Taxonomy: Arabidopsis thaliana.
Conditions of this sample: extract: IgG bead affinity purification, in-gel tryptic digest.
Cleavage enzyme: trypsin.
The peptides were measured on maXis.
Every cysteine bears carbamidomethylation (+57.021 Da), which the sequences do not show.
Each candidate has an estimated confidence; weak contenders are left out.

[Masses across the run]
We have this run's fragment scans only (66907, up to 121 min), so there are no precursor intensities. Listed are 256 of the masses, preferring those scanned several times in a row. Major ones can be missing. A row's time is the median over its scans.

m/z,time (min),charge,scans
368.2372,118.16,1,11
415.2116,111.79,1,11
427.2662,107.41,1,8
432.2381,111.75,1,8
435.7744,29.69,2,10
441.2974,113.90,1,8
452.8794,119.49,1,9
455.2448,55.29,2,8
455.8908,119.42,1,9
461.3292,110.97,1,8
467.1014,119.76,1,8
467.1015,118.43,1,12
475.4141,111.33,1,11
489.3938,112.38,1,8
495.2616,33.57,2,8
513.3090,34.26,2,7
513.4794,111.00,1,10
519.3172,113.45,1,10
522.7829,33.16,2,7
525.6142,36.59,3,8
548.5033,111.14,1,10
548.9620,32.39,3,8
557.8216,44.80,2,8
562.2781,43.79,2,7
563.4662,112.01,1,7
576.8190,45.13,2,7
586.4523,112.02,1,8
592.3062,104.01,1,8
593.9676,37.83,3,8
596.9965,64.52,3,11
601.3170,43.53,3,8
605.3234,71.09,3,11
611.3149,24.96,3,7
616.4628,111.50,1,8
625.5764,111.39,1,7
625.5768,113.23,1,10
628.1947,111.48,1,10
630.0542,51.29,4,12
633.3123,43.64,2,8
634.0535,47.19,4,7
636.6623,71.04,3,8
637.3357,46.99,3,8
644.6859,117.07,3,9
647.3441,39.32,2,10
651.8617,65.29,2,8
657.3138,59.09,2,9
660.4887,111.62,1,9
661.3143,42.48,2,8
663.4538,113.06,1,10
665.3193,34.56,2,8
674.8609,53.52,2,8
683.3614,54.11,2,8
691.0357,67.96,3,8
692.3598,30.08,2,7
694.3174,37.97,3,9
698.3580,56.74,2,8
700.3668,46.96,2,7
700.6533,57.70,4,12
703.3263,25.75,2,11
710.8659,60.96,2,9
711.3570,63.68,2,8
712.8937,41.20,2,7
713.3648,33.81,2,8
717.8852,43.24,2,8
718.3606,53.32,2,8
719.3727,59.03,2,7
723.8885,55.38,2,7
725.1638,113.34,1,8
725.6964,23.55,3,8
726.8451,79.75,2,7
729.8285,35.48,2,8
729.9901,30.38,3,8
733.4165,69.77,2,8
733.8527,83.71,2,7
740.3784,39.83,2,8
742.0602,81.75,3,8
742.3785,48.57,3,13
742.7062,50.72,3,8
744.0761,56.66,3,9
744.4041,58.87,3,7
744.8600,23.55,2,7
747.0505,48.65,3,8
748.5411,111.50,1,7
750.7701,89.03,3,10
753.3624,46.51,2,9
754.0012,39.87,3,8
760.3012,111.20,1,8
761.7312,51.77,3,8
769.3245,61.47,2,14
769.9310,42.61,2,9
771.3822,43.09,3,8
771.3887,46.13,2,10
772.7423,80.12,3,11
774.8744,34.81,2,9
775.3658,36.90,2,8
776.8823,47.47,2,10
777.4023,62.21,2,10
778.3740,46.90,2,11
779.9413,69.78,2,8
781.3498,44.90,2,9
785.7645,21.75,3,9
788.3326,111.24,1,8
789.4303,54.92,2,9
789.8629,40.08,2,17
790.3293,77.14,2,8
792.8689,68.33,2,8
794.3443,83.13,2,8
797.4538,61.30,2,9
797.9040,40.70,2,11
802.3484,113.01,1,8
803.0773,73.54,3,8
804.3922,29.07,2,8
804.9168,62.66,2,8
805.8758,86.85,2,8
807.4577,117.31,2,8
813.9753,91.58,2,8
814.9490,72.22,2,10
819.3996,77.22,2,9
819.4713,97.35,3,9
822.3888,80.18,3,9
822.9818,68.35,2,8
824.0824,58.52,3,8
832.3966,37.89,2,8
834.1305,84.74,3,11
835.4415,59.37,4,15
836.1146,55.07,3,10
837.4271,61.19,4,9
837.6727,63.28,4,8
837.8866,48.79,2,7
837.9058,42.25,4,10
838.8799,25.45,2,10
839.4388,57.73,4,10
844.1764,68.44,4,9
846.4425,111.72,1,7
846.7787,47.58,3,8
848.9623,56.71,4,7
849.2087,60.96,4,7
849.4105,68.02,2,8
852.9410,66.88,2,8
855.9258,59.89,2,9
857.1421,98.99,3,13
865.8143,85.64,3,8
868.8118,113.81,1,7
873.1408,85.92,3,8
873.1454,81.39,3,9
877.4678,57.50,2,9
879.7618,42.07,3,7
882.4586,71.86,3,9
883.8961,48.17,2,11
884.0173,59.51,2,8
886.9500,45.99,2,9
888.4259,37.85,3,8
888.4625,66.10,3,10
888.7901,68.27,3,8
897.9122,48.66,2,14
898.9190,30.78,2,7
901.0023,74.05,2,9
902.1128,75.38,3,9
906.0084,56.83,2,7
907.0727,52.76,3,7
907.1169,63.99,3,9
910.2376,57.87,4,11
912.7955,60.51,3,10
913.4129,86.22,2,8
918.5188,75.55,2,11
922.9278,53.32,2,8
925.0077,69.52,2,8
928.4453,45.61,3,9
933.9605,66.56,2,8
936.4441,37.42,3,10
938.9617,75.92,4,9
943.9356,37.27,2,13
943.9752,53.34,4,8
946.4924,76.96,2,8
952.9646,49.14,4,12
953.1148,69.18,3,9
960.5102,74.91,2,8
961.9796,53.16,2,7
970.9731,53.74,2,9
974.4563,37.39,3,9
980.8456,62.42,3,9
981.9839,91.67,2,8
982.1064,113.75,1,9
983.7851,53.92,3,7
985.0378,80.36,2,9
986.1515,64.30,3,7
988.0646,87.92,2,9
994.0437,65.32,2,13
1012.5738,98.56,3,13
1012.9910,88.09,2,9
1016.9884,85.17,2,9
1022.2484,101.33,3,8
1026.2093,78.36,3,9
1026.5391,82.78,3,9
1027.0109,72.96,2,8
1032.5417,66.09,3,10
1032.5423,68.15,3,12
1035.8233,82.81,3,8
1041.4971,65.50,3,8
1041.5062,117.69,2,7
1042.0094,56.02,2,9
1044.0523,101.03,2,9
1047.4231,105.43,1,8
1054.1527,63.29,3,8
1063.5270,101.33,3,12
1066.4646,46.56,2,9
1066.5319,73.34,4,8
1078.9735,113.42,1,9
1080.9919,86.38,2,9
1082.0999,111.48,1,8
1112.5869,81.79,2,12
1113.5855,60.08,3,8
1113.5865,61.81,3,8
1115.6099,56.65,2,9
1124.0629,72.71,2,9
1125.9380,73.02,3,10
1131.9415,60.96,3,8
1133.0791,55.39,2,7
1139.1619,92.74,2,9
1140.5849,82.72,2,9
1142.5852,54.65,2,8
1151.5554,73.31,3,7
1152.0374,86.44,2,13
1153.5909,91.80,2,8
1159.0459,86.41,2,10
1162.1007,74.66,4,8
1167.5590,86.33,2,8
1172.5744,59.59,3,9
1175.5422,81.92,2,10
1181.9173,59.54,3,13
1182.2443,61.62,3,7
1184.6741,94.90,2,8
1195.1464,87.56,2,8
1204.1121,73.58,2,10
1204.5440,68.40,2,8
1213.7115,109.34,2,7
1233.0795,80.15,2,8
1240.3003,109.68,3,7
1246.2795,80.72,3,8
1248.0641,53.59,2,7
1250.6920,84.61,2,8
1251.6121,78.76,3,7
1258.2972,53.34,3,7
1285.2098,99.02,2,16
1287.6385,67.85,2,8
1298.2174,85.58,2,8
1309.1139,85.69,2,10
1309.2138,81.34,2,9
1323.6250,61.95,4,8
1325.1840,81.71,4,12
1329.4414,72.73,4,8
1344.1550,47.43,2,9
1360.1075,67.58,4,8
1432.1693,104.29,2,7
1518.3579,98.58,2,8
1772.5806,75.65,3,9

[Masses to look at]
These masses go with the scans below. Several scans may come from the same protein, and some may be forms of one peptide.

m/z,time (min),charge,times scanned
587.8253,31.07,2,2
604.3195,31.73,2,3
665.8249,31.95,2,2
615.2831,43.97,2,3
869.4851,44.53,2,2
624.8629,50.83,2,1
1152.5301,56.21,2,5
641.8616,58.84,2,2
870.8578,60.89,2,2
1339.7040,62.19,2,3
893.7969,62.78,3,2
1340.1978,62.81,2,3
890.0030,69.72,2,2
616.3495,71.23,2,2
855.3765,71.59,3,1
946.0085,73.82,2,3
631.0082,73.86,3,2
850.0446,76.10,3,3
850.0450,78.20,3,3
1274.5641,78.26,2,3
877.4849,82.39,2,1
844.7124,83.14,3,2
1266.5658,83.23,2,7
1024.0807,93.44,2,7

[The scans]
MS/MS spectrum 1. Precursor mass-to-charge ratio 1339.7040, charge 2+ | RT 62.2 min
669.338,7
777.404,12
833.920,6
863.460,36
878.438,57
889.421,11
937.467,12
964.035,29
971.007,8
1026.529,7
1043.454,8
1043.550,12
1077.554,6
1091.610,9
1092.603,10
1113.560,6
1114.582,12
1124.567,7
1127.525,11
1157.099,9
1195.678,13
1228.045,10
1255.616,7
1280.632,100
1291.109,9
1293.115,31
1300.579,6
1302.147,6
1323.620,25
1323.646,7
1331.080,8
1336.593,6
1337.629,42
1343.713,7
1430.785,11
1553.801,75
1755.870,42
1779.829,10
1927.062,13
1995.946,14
Explained peaks: y7 863.460, b12 1195.678, y8 1026.529, y9 1113.560
Best candidate: LTVQAEVLNGAVLEQSYPVEYTVR, probability 0.60
Source protein: 60S ribosomal export protein NMD3 (AT9943_LOCUS6298, A0A7G2EB84), if the peptide is right

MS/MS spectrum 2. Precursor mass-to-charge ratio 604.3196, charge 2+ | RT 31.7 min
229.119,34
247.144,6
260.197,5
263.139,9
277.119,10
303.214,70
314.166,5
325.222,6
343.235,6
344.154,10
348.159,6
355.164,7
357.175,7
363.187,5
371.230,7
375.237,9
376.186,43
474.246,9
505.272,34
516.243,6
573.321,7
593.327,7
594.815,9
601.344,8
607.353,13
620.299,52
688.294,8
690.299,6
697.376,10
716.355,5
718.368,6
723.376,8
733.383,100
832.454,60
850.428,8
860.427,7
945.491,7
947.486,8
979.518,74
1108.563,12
Explained peaks: y6 733.383, y8 979.518, y2 303.214, y7 832.454, y5 620.299, b3 376.186, y4 505.272, b2 229.119, y9 1108.563, internal EF 277.119, internal FV 247.144, y6-NH3 716.355
Best candidate: VEFVLDSDKR, probability 0.99
Source protein: DEAD-box ATP-dependent RNA helicase 37 (RH37, Q84W89)

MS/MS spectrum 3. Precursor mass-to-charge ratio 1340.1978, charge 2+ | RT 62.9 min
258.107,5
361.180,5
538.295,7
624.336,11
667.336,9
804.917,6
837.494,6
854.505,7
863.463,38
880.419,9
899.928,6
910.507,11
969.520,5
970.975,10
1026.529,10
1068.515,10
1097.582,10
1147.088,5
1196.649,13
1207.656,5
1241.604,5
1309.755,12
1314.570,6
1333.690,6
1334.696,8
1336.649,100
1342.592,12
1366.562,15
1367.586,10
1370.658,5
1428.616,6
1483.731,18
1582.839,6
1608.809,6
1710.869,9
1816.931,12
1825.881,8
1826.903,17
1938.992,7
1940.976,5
Explained peaks: y7 863.463, y12 1483.731, b12 1196.649, b13 1309.755, b17 1816.931, b6-H2O 624.336, b11 1097.582, b10 1026.529, y15 1710.869, y5 667.336, y16 1825.881, b8 854.505, y17 1938.992, y4 538.295, y13 1582.839, y10 1241.604, b9 969.520, y11 1370.658, internal EQ 258.107
Best candidate: LTVQAEVLN[Deamidated]GAVLEQSYPVEYTVR, probability 0.90
Source protein: 60S ribosomal export protein NMD3 (AT9943_LOCUS6298, A0A7G2EB84)

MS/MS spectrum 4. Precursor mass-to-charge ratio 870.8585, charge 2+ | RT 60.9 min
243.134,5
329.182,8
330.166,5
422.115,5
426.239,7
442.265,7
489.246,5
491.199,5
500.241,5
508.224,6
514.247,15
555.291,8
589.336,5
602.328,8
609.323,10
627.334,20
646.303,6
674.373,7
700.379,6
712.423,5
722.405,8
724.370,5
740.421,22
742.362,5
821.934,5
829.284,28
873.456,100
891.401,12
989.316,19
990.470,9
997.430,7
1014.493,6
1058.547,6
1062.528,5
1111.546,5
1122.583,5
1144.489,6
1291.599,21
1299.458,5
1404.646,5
Explained peaks: y6 829.284, y7 989.316, b3 329.182, b4 442.265, b5 589.336, y9 1299.458
Best candidate: SIQIFYCPECTCY, probability 0.85
Source protein: 60S ribosomal export protein NMD3 (AT9943_LOCUS6298, A0A7G2EB84)

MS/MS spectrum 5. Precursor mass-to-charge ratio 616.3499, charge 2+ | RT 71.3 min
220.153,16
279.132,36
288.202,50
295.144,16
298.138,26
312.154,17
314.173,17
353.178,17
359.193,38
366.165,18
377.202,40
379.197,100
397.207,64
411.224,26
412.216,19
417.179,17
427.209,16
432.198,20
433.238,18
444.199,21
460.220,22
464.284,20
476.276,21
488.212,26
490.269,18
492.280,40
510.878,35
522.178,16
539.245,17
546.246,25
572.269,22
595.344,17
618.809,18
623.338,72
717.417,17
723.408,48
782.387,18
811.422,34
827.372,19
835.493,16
Explained peaks: b4-H2O 379.197, y5 623.338, b4 397.207, b5-H2O 492.280, y3 377.202, y3-H2O 359.193, b3-NH3 279.132, y4 476.276, y7 835.493
Best candidate: [Gln->pyro-Glu]-QALTLVFVETK, probability 0.90
Source protein: DEAD-box ATP-dependent RNA helicase 37 (RH37, Q84W89) (or a close relative)

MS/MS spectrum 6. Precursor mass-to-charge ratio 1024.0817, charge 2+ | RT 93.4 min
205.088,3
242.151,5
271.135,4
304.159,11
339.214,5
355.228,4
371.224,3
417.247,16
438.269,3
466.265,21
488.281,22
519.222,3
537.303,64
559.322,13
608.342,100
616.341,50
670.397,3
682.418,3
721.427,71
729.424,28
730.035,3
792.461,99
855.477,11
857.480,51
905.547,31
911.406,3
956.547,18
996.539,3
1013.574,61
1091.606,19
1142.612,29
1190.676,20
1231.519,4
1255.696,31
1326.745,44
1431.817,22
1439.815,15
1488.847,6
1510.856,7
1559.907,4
Explained peaks: no assignments
Best candidate: none found

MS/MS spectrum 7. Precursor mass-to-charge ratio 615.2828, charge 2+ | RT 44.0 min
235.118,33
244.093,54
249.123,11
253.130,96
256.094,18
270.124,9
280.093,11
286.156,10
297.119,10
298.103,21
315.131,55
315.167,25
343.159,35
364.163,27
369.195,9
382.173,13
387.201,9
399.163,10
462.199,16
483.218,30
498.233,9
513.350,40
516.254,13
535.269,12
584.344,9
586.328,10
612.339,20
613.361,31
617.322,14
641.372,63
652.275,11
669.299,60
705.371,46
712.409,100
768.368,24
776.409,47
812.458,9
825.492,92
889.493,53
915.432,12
Explained peaks: y2 253.130, y5 669.299, b3 315.131, y2-H2O 235.118, y4 483.218, y3-H2O 364.163, y6 768.368, b3-NH3 298.103, b4 462.199, y3 382.173, y7 915.432, b3-H2O 297.119, internal VWT-H2O 369.195, internal VWT 387.201
Best candidate: NAEFVWTEPH, probability 0.99
Source protein: 60S ribosomal export protein NMD3 (AT9943_LOCUS6298, A0A7G2EB84)

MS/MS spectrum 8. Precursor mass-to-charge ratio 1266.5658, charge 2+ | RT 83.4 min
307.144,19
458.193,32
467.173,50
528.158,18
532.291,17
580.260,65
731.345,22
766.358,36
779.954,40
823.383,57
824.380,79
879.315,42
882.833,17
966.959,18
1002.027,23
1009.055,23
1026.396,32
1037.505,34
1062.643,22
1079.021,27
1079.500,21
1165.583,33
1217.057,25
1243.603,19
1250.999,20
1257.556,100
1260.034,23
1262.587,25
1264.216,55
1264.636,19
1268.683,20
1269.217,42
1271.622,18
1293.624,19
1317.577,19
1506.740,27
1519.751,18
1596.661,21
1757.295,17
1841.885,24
Explained peaks: precursor-H2O 2+ 1257.556, y4 580.260, y7 823.383, y3 467.173, b8 879.315, y6 766.358, y9 1037.505, y10 1165.583, b9 1026.396, y13 1506.740, y16 1841.885, b14 1596.661, y11 1293.624, y2 307.144
Best candidate: [Acetyl]-SVMDESGMFNVQQTIGSVLCCK, probability 0.99
Source protein: 60S ribosomal export protein NMD3 (AT9943_LOCUS6298, A0A7G2EB84)

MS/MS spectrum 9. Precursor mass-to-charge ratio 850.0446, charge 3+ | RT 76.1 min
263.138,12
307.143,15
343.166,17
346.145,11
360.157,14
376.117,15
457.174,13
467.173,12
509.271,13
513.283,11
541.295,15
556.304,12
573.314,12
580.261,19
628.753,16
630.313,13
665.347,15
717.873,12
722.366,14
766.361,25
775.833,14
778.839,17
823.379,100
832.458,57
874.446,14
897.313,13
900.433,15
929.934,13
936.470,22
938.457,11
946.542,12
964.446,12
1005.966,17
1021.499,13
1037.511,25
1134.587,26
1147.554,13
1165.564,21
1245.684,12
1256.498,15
Relative to scan 8, this peptide measures about 15.99 Da heavier. Recurring here: scan 8's y2, y3, y4, y6, y7, y9 and y10.
Explained peaks: y7 823.379, y9 1037.511, y6 766.361, y8 936.470, y10 1165.564, y4 580.261, y2 307.143, internal MDE 376.117, b3 360.157, b4-H2O 457.174, y10-H2O 1147.554, y3 467.173, y17-NH3 2+ 964.446, internal VMD 346.145
Best candidate: [Acetyl]-SVMDESGM[Oxidation]FNVQQTIGSVLCCK, probability 0.85
Source protein: 60S ribosomal export protein NMD3 (AT9943_LOCUS6298, A0A7G2EB84)

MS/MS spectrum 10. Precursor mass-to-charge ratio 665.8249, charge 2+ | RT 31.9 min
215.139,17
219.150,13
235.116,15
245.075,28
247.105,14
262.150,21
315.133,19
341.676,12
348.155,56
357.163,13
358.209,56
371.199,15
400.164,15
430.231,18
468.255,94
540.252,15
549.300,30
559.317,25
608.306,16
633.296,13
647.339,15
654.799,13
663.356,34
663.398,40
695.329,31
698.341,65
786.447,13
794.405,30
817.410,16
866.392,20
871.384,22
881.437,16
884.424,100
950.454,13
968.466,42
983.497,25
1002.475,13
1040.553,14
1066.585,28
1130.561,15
Explained peaks: y7 884.424, y4 468.255, y6 698.341, b3 348.155, y8 983.497, b9-H2O 2+ 540.252, y9 1130.561, y3 371.199, b5 633.296
Best candidate: AEFVWTEPHSK, probability 0.99
Source protein: 60S ribosomal export protein NMD3 (AT9943_LOCUS6298, A0A7G2EB84)

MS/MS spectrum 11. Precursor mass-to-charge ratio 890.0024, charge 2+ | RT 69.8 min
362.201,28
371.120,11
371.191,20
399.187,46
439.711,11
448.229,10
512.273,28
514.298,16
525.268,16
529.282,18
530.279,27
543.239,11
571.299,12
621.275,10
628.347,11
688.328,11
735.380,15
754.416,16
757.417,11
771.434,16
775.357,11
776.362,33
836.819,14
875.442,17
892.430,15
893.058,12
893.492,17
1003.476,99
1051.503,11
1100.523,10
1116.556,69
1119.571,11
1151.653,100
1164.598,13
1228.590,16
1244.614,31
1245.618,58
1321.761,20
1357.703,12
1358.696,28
Explained peaks: y9 1151.653, y11 1321.761, y4 514.298, b7 628.347
Best candidate: VAVGMGIPLWQIPEIR, probability 0.30 or VAVGMGIPLWQIPELR, probability 0.30
Mass alone cannot separate the I and L versions.
Source protein: Acetyl-CoA carboxylase 2 (ACC2, F4I1L3) (or a close relative), if the peptide is right

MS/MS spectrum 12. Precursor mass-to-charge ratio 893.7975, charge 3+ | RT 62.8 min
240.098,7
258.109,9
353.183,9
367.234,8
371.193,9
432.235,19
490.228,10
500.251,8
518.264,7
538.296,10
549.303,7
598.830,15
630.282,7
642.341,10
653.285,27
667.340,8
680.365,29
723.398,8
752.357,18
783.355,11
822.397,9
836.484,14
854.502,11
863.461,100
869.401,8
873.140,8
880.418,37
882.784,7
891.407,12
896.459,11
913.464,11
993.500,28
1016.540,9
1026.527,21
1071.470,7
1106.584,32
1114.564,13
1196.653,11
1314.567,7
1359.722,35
Same neutral mass as scan 3, at another charge and at about the same time. The peaks in common include scan 3's b8, b10, b12, y4, y5 and y7.
Explained peaks: y7 863.461, b10 1026.527, y7 2+ 432.235, b8-H2O 836.484, b8 854.502, b12 1196.653, y16 2+ 913.464, b6 642.341, y4 538.296, internal LEQ-H2O 353.183, internal LEQ 371.193, b7-H2O 723.398, y5 667.340
Best candidate: LTVQAEVLN[Deamidated]GAVLEQSYPVEYTVR, probability 0.85
Source protein: 60S ribosomal export protein NMD3 (AT9943_LOCUS6298, A0A7G2EB84)

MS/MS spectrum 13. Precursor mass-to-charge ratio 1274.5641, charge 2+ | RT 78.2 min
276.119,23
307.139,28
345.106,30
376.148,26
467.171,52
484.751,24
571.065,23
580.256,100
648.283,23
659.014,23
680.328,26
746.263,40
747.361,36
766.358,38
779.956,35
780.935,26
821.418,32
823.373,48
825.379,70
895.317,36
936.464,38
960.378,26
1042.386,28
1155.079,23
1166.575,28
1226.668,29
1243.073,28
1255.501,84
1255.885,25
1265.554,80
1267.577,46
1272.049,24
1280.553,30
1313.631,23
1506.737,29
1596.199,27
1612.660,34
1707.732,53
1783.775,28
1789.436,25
The same neutral mass as scan 9, in a different charge state, but 2 min later. A modification may sit on another residue here, which would move the fragments between the two sites. Recurring here: scan 9's y2, y3, y4, y6, y7 and y8.
Explained peaks: y4 580.256, b11 1255.501, precursor-H2O 2+ 1265.554, b15-H2O 1707.732, y3 467.171, y7 823.373, b7-H2O 746.263, y6 766.358, y8 936.464, b8 895.317, b14 1612.660, y13 1506.737, y2 307.139, b9 1042.386, b3 376.148
Best candidate: [Acetyl]-SVM[Oxidation]DESGMFNVQQTIGSVLCCK, probability 0.90
Source protein: 60S ribosomal export protein NMD3 (AT9943_LOCUS6298, A0A7G2EB84)

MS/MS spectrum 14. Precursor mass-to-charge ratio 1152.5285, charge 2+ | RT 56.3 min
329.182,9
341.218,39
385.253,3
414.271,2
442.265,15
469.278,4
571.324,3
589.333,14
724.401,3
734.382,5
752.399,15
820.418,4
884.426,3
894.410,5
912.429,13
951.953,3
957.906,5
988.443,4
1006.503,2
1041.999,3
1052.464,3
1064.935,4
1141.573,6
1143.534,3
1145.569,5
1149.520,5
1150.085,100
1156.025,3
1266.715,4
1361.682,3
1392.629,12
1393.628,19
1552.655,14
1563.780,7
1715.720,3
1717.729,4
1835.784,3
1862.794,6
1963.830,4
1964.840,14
Compared with scan 4, this peptide measures about 563.34 Da heavier. Recurring here: that scan's b3, b4 and b5. Moved by the same mass: that scan's y6 to 1392.629 (y11 here), y7 to 1552.655 (y12 here), y9 to 1862.794 (y14 here).
Explained peaks: y3 341.218, y11 isotope 1393.628, b6 752.399, b4 442.265, b5 589.333, y12 1552.655, b7 912.429, y11 1392.629, b3 329.182, y14 1862.794, y9-NH3 1149.520, b7-H2O 894.410, b6-H2O 734.382, b15 1963.830, y15 2+ 988.443, y4 469.278, precursor-H2O 2+ 1143.534, b5-H2O 571.324, b14 1835.784, y13 1715.720, y16 2+ 1052.464, a6 724.401, y8 1006.503, a4 414.271
Best candidate: SIQIFYCPECTCYLQPPK, probability 0.99
Source protein: 60S ribosomal export protein NMD3 (AT9943_LOCUS6298, A0A7G2EB84)

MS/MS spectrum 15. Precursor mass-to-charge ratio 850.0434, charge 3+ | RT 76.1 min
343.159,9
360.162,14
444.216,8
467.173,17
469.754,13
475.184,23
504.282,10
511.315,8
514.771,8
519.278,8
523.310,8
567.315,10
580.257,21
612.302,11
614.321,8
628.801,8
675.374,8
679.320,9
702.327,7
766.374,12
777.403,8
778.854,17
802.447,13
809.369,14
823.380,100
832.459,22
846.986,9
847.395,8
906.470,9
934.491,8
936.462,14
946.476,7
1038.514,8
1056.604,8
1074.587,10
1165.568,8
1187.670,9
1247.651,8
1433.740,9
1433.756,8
Same precursor as scan 9 and at about the same time. The peaks in common include that scan's b3, y3, y4, y7, y8 and y10.
Explained peaks: y7 823.380, b4 475.184, y4 580.257, y3 467.173, y8 936.462, b3 360.162, y5 679.320, y10 1165.568
Best candidate: [Acetyl]-SVMDESGM[Oxidation]FNVQQTIGSVLCCK, probability 0.90
Source protein: 60S ribosomal export protein NMD3 (AT9943_LOCUS6298, A0A7G2EB84)

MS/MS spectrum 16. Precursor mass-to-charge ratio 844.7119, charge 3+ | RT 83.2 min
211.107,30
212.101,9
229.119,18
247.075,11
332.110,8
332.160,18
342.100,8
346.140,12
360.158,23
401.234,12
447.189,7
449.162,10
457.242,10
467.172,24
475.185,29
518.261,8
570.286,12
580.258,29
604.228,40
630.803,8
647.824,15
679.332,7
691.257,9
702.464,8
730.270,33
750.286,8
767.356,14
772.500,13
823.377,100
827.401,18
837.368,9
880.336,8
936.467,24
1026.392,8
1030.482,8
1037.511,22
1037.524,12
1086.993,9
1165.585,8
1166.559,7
Same neutral mass as scan 8, in a different charge state and at about the same time. The peaks in common include that scan's b9, y3, y4, y7, y9 and y10.
Explained peaks: y7 823.377, b5 604.228, b7-H2O 730.270, b2-H2O 211.107, y4 580.258, b4 475.185, y3 467.172, y8 936.467, b3 360.158, y9 1037.511, a3 332.160, b2 229.119, y14 2+ 827.401, internal VMD 346.140, internal MD 247.075, y3-H2O 449.162, internal VQQT 457.242, y19 2+ 1086.993, b6 691.257, b9 1026.392, y10 1165.585, internal DES 332.110, a4 447.189, y5 679.332
Best candidate: [Acetyl]-SVMDESGMFNVQQTIGSVLCCK, probability 0.99
Source protein: 60S ribosomal export protein NMD3 (AT9943_LOCUS6298, A0A7G2EB84)

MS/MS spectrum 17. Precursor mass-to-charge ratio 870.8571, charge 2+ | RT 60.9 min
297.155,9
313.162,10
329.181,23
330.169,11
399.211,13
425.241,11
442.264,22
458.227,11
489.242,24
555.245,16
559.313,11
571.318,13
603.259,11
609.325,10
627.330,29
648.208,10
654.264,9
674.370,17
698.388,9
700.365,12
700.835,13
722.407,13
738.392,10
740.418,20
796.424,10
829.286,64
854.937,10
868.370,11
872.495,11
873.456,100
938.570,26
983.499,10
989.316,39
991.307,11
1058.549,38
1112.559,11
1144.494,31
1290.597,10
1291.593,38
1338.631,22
The same precursor as scan 4 and at about the same time. Shared peaks include that scan's b3, b4, y6 and y7.
Explained peaks: y6 829.286, y7 989.316, b3 329.181, b4 442.264, b5-H2O 571.318, b4-NH3 425.241, internal PECTC 648.208
Best candidate: SIQIFYCPECTCY, probability 0.90
Source protein: 60S ribosomal export protein NMD3 (AT9943_LOCUS6298, A0A7G2EB84)

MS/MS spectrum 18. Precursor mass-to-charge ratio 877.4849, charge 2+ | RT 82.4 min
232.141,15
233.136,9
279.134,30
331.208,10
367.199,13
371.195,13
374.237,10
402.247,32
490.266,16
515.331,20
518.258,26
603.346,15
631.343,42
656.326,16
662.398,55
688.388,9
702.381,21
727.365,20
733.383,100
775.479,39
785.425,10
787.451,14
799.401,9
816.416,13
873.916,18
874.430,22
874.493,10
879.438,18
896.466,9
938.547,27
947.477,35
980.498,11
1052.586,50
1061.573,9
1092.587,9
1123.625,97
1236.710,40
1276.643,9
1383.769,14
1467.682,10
Explained peaks: y10 1123.625, y6 662.398, y9 1052.586, b6 631.343, y11 1236.710, y7 775.479, y4 402.247, y8 938.547, b5 518.258, b7 702.381, y5 515.331, a5 490.266, a6 603.346, y2 232.141, y12 1383.769, b4 371.195, b8 816.416, y3 331.208, y14 2+ 785.425, b10 1092.587, b8-NH3 799.401
Best candidate: LAADFLANYIFLAVGR, probability 0.99
Source protein: DEAD-box ATP-dependent RNA helicase 37 (RH37, Q84W89)
Further peaks fit a co-eluting peptide: ADSPTLAAFSEFISELDVPSSSSIR (3+, m/z 876.10): b7 656.326, b8 727.365, y7 733.383, b9 874.430, y9 947.477, y12 1276.643

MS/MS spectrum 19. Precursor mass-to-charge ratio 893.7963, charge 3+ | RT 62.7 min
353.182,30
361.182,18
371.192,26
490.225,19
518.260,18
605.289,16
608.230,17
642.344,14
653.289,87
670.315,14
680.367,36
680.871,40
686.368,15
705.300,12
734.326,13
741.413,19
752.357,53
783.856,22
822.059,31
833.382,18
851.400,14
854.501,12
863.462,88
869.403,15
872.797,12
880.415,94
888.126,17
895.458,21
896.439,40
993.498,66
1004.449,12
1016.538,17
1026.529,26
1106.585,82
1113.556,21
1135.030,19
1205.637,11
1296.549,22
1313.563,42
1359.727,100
The same precursor as scan 12 and at about the same time. The peaks in common include that scan's b6, b8 and y7.
Explained peaks: y7 863.462, y9 1113.556, b7 741.413, precursor-NH3 3+ 888.126, b6 642.344, b8 854.501
Best candidate: LTVQAEVLN[Deamidated]GAVLEQSYPVEYTVR, probability 0.70
Source protein: 60S ribosomal export protein NMD3 (AT9943_LOCUS6298, A0A7G2EB84), if the peptide is right

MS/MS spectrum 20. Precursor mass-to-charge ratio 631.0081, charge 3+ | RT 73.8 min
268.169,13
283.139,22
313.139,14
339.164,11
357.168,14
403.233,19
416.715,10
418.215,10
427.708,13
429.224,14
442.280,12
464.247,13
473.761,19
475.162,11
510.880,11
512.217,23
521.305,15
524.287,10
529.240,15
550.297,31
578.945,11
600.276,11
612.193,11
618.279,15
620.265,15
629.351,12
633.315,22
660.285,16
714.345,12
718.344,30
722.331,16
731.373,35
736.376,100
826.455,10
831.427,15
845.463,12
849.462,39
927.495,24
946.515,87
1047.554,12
Explained peaks: y5 736.376, y7 946.515, y6 849.462, b7 731.373, y4 550.297, b9-H2O 927.495, internal PAN 283.139, y7 2+ 473.761, y3 403.233, y8 1047.554, b7-NH3 714.345, y6-NH3 2+ 416.715, y8 2+ 524.287, b8-H2O 826.455
Best candidate: IPANYTALTPLWFLDR, probability 0.90
Source protein: Acetate/butyrate--CoA ligase AAE7, peroxisomal (AAE7, Q8VZF1)

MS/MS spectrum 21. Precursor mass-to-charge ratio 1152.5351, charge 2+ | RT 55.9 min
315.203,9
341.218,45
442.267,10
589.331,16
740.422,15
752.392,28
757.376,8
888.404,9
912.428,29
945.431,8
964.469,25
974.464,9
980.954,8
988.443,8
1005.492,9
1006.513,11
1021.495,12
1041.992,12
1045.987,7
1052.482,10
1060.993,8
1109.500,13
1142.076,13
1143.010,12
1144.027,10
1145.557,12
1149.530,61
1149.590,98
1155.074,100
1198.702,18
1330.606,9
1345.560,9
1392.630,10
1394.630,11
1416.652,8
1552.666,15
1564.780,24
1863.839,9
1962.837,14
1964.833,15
Same precursor as scan 14 and at about the same time. The peaks in common include that scan's b6, b7, y3, y8, y11, y12, y15 2+ and y16 2+.
Explained peaks: y3 341.218, b7 912.428, b6 752.392, b5 589.331, y12 1552.666, y8 1006.513, y16 2+ 1052.482, b4 442.267, y11 1392.630, precursor-NH3 2+ 1144.027, y15 2+ 988.443
Best candidate: SIQIFYCPECTCYLQPPK, probability 0.90
Source protein: 60S ribosomal export protein NMD3 (AT9943_LOCUS6298, A0A7G2EB84)

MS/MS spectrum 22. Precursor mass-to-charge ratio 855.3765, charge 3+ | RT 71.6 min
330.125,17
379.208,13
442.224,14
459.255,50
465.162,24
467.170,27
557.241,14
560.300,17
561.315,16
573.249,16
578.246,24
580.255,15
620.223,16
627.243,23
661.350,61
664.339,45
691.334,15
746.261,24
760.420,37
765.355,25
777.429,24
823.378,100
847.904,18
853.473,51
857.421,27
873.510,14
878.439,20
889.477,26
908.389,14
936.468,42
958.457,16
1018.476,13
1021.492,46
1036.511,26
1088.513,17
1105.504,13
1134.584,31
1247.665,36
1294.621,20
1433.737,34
Relative to scan 13, the neutral mass is about 15.99 Da heavier. Shared peaks include that scan's y3, y4, y7 and y8.
Explained peaks: y7 823.378, y8 936.468, y3 467.170, b7-H2O 746.261, b5 620.223, y4 580.255
Best candidate: [Acetyl]-SVM[Oxidation]DESGM[Oxidation]FNVQQTIGSVLCCK, probability 0.60
Source protein: 60S ribosomal export protein NMD3 (AT9943_LOCUS6298, A0A7G2EB84), if the peptide is right

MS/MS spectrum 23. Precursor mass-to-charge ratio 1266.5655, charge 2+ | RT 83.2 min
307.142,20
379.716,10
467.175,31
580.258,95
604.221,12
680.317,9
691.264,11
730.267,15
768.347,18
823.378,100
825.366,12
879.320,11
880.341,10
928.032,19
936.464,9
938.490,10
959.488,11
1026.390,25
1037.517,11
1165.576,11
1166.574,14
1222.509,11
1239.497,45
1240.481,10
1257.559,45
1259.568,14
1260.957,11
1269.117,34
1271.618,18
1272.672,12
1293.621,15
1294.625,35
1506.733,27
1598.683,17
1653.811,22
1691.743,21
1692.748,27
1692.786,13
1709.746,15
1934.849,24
Same precursor as scan 8 and at about the same time. Recurring here: scan 8's y2, y3, y4, y7, y9, y10, y11 and y13.
Explained peaks: y7 823.378, y4 580.258, precursor-H2O 2+ 1257.559, b11 1239.497, y3 467.175, b15-NH3 1692.748, y13 1506.733, b9 1026.390, b18-H2O 1934.849, y14 1653.811, b15-H2O 1691.743, y2 307.142, b15 1709.746, b7-H2O 730.267, y11 1293.621, y10 isotope 1166.574, b5 604.221, y9 1037.517, b8 879.320, y10 1165.576, b6 691.264, y8 936.464
Best candidate: [Acetyl]-SVMDESGMFNVQQTIGSVLCCK, probability 0.99
Source protein: 60S ribosomal export protein NMD3 (AT9943_LOCUS6298, A0A7G2EB84)

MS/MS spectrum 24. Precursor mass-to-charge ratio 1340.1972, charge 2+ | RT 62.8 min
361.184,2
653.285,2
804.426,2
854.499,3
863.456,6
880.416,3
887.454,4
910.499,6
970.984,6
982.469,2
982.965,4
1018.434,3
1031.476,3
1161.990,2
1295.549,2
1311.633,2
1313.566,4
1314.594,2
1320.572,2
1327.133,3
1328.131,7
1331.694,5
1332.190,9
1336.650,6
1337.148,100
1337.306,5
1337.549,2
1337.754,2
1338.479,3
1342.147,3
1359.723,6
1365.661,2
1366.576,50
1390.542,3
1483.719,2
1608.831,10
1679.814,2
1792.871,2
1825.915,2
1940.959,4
Explained peaks: precursor-NH3 2+ isotope 1332.190, y7 863.456, precursor-NH3 2+ 1331.694, b8 854.499, y16 1825.915, y12 1483.719
Best candidate: LTVQAEVLN[Deamidated]GAVLEQSYPVEYTVR, probability 0.25
Source protein: 60S ribosomal export protein NMD3 (AT9943_LOCUS6298, A0A7G2EB84), if the peptide is right

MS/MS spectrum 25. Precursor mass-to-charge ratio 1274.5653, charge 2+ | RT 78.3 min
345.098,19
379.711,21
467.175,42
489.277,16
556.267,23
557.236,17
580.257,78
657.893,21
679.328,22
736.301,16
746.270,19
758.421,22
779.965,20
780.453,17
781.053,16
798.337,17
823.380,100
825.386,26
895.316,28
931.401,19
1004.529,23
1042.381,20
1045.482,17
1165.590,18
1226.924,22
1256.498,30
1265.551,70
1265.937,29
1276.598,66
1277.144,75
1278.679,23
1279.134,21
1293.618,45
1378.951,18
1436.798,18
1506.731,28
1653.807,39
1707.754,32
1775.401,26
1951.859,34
The same precursor as scan 13 and at about the same time. Recurring here: scan 13's b8, b9, y3, y4, y7 and y13.
Explained peaks: y7 823.380, y4 580.257, precursor-H2O 2+ 1265.551, y11-NH3 1276.598, y11 1293.618, y3 467.175, y14 1653.807, b18-NH3 1951.859, b15-H2O 1707.754, b8 895.316, y13 1506.731, y5 679.328, b9 1042.381, b7-H2O 746.270, y10 1165.590
Best candidate: [Acetyl]-SVM[Oxidation]DESGMFNVQQTIGSVLCCK, probability 0.75 or [Acetyl]-SVMDESGM[Oxidation]FNVQQTIGSVLCCK, probability 0.15
These differ only in where the modification sits.
Source protein: 60S ribosomal export protein NMD3 (AT9943_LOCUS6298, A0A7G2EB84)

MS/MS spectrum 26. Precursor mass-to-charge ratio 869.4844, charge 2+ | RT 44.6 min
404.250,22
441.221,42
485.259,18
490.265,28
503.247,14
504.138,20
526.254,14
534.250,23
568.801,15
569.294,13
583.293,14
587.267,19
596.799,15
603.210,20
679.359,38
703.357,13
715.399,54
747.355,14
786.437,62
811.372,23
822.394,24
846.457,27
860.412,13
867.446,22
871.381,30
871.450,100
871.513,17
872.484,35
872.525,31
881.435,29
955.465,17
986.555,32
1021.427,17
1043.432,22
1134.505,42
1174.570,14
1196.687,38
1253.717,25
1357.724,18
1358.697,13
Explained peaks: y7 786.437, y6 715.399, y11 1196.687, y9 986.555, y12 1253.717, b4 485.259, internal PQETI 569.294
Best candidate: IIEEGPITVAPQETIK, probability 0.90
Source protein: Acetyl-CoA carboxylase 2 (ACC2, F4I1L3)

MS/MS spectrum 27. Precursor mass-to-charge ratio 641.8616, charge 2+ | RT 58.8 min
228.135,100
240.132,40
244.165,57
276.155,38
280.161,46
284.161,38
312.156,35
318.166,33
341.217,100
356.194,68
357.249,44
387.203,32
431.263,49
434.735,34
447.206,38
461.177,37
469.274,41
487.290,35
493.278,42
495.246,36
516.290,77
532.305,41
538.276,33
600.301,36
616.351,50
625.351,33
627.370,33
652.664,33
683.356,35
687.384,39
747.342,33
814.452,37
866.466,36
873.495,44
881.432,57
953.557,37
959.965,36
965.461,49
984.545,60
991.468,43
Explained peaks: b2 228.135, y3 356.194, y9 984.545, y5 616.351, internal VAFL 431.263, y4 469.274, y6 687.384, b8 814.452
Best candidate: LNAPTVAFLLSH, probability 0.99
Source protein: Acetate/butyrate--CoA ligase AAE7, peroxisomal (AAE7, Q8VZF1)

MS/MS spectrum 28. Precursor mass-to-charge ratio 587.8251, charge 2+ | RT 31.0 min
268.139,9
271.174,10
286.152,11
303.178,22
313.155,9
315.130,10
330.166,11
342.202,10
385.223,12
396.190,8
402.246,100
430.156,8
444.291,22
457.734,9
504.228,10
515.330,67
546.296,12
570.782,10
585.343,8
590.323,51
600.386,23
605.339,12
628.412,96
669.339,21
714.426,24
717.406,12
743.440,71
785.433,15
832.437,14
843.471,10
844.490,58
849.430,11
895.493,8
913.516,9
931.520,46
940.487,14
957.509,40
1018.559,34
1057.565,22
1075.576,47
Explained peaks: y3 402.246, y5 628.412, y6 743.440, y4 515.330, y7 844.490, y10 1075.576, y8 931.520, y9 1018.559, y10-H2O 1057.565, y2 303.178, y3-NH3 385.223, y2-NH3 286.152, internal TDL 330.166, internal DLI 342.202, y8-H2O 913.516, b4-H2O 313.155
Best candidate: VGSSTDLIVQR, probability 0.99
Source protein: DEAD-box ATP-dependent RNA helicase 37 (RH37, Q84W89) (or a close relative)

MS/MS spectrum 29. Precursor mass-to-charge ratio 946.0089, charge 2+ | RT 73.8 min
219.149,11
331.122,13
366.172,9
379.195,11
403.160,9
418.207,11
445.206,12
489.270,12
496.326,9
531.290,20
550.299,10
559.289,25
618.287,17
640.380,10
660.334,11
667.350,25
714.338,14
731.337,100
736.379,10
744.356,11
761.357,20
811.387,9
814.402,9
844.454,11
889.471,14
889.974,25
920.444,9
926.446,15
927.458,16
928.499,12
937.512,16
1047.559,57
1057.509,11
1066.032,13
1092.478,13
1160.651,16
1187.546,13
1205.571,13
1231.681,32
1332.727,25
The same neutral mass as scan 20, in a different charge state and at about the same time. Shared peaks include that scan's y4, y5 and y8.
Explained peaks: y8 1047.559, y10 1231.681, y11 1332.727, b5 559.289, y15 2+ isotope 889.974, a5 531.290, internal PANYTA 618.287, y9 1160.651, precursor-NH3 2+ 937.512, y15 2+ 889.471, b7-NH3 714.338, y7-H2O 928.499, b4-NH3 379.195, b8 844.454, b6 660.334, y5 736.379, y4 550.299
Best candidate: IPANYTALTPLWFLDR, probability 0.90
Source protein: Acetate/butyrate--CoA ligase AAE7, peroxisomal (AAE7, Q8VZF1)

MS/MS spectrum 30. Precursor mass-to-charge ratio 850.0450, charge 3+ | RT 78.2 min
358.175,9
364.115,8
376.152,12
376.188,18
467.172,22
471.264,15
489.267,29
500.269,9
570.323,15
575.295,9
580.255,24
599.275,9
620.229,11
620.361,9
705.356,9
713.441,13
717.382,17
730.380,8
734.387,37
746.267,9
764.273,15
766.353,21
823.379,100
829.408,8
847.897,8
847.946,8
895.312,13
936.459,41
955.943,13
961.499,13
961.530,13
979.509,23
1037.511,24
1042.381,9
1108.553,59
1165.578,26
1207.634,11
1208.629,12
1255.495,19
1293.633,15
The same neutral mass as scan 13, at another charge and at about the same time. Shared peaks include scan 13's b8, b9, b11, y3, y4, y6, y7 and y8.
Explained peaks: y7 823.379, y8 936.459, y10 1165.578, y4 580.255, y9 1037.511, y3 467.172, y6 766.353, b11 1255.495, y11 1293.633, b7 764.273, b8 895.312, y17-H2O 2+ 955.943, b3 376.152, b5 620.229, b7-H2O 746.267, b9 1042.381
Best candidate: [Acetyl]-SVM[Oxidation]DESGMFNVQQTIGSVLCCK, probability 0.99
Source protein: 60S ribosomal export protein NMD3 (AT9943_LOCUS6298, A0A7G2EB84)
Further peaks fit a co-eluting peptide: EVFLVEMIDSISVSK (2+, m/z 848.45): b3 376.188, b4 489.267, y6 620.361, b6 717.382, b8 961.499, y9 979.509, y10 1108.553

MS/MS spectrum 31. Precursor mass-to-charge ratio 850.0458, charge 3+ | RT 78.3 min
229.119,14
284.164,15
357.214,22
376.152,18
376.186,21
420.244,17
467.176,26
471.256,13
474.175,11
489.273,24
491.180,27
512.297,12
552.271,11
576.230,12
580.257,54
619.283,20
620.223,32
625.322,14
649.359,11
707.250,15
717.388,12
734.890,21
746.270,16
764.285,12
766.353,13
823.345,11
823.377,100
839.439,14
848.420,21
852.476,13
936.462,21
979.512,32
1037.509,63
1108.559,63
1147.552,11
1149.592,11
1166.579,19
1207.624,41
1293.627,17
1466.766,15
Same neutral mass as scan 13, at another charge and at about the same time. Recurring here: scan 13's b3, y3, y4, y6, y7 and y8.
Explained peaks: y7 823.377, y9 1037.509, y4 580.257, b5 620.223, b4 491.180, y3 467.176, internal IGSV 357.214, y8 936.462, b3 376.152, y11 1293.627, b7-H2O 746.270, b6 707.250, b2 229.119, y6 766.353, internal QQTI 471.256, y10-H2O 1147.552
Best candidate: [Acetyl]-SVM[Oxidation]DESGMFNVQQTIGSVLCCK, probability 0.99
Source protein: 60S ribosomal export protein NMD3 (AT9943_LOCUS6298, A0A7G2EB84)
Further peaks fit a co-eluting peptide: EVFLVEMIDSISVSK (2+, m/z 848.45): b3 376.186, y4 420.244, b4 489.273, b7 848.420, y9 979.512, y10 1108.559, y11 1207.624

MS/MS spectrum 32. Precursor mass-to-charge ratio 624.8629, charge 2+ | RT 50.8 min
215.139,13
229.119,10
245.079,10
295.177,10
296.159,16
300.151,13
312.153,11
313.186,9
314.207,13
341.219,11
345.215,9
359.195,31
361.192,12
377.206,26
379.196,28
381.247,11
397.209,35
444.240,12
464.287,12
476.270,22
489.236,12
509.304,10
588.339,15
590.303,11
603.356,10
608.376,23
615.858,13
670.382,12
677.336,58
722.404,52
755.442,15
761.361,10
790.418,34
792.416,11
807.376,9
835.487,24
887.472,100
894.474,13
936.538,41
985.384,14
Against scan 5, this peptide measures about 17.03 Da heavier. Recurring here: that scan's y3, y4 and y7.
Explained peaks: y6 722.404, y8 936.538, b4-NH3 397.209, y3-H2O 359.195, y3 377.206, y7 835.487, b6-H2O 608.376, y4 476.270, b3-NH3 296.159, b7-H2O 755.442, internal LT 215.139, internal TLV 314.207, precursor-H2O 2+ 615.858, b5-H2O 509.304, b3-H2O 295.177, internal VE 229.119, b3 313.186
Best candidate: QALTLVFVETK, probability 0.99
Source protein: DEAD-box ATP-dependent RNA helicase 37 (RH37, Q84W89) (or a close relative)

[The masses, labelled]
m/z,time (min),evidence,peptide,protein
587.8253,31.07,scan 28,VGSSTDLIVQR,RH37 (or a close relative)
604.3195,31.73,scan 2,VEFVLDSDKR,RH37
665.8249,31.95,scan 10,AEFVWTEPHSK,60S ribosomal export protein NMD3 (A0A7G2EB84)
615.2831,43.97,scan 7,NAEFVWTEPH,60S ribosomal export protein NMD3 (A0A7G2EB84)
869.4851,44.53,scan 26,IIEEGPITVAPQETIK,ACC2
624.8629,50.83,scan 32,QALTLVFVETK,RH37 (or a close relative)
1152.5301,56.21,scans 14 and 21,SIQIFYCPECTCYLQPPK,60S ribosomal export protein NMD3 (A0A7G2EB84)
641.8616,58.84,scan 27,LNAPTVAFLLSH,AAE7
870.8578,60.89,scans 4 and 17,SIQIFYCPECTCY,60S ribosomal export protein NMD3 (A0A7G2EB84)
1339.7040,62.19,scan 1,LTVQAEVLNGAVLEQSYPVEYTVR (uncertain),"60S ribosomal export protein NMD3 (A0A7G2EB84), if the peptide is right"
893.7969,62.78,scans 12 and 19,LTVQAEVLN[Deamidated]GAVLEQSYPVEYTVR,60S ribosomal export protein NMD3 (A0A7G2EB84)
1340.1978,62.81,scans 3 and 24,LTVQAEVLN[Deamidated]GAVLEQSYPVEYTVR,60S ribosomal export protein NMD3 (A0A7G2EB84)
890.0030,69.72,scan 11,VAVGMGIPLWQIPEIR (only a guess),"ACC2 (or a close relative), if the peptide is right"
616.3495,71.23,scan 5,[Gln->pyro-Glu]-QALTLVFVETK,RH37 (or a close relative)
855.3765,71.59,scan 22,[Acetyl]-SVM[Oxidation]DESGM[Oxidation]FNVQQTIGSVLCCK (uncertain),"60S ribosomal export protein NMD3 (A0A7G2EB84), if the peptide is right"
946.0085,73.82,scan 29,IPANYTALTPLWFLDR,AAE7
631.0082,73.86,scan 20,IPANYTALTPLWFLDR,AAE7
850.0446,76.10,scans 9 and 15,[Acetyl]-SVMDESGM[Oxidation]FNVQQTIGSVLCCK,60S ribosomal export protein NMD3 (A0A7G2EB84)
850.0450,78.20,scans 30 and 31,[Acetyl]-SVM[Oxidation]DESGMFNVQQTIGSVLCCK,60S ribosomal export protein NMD3 (A0A7G2EB84)
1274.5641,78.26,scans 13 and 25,[Acetyl]-SVM[Oxidation]DESGMFNVQQTIGSVLCCK,60S ribosomal export protein NMD3 (A0A7G2EB84)
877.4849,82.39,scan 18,LAADFLANYIFLAVGR,RH37
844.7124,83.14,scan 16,[Acetyl]-SVMDESGMFNVQQTIGSVLCCK,60S ribosomal export protein NMD3 (A0A7G2EB84)
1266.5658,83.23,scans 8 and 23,[Acetyl]-SVMDESGMFNVQQTIGSVLCCK,60S ribosomal export protein NMD3 (A0A7G2EB84)
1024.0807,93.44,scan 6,unknown,-

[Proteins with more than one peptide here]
- Scans 2, 5, 18, 28 and 32: 4 peptides of DEAD-box ATP-dependent RNA helicase 37 (RH37, Q84W89). These scans cover residues 363-399 and 418-428 of its 633 residues. 2 of the peptides could also come from a close relative.
- Scans 3, 4, 7, 8, 9, 10, 12, 13, 14, 15, 16, 17, 21, 23, 25, 30 and 31: 6 peptides of 60S ribosomal export protein NMD3 (AT9943_LOCUS6298, A0A7G2EB84). These scans cover residues 123-144, 174-191, 221-232 and 238-261 of its 637 residues. Scans 1, 19, 22 and 24 may belong here too.
- Scans 20, 27 and 29: 2 peptides of Acetate/butyrate--CoA ligase AAE7, peroxisomal (AAE7, Q8VZF1). These scans cover residues 15-30 and 106-117 of its 569 residues.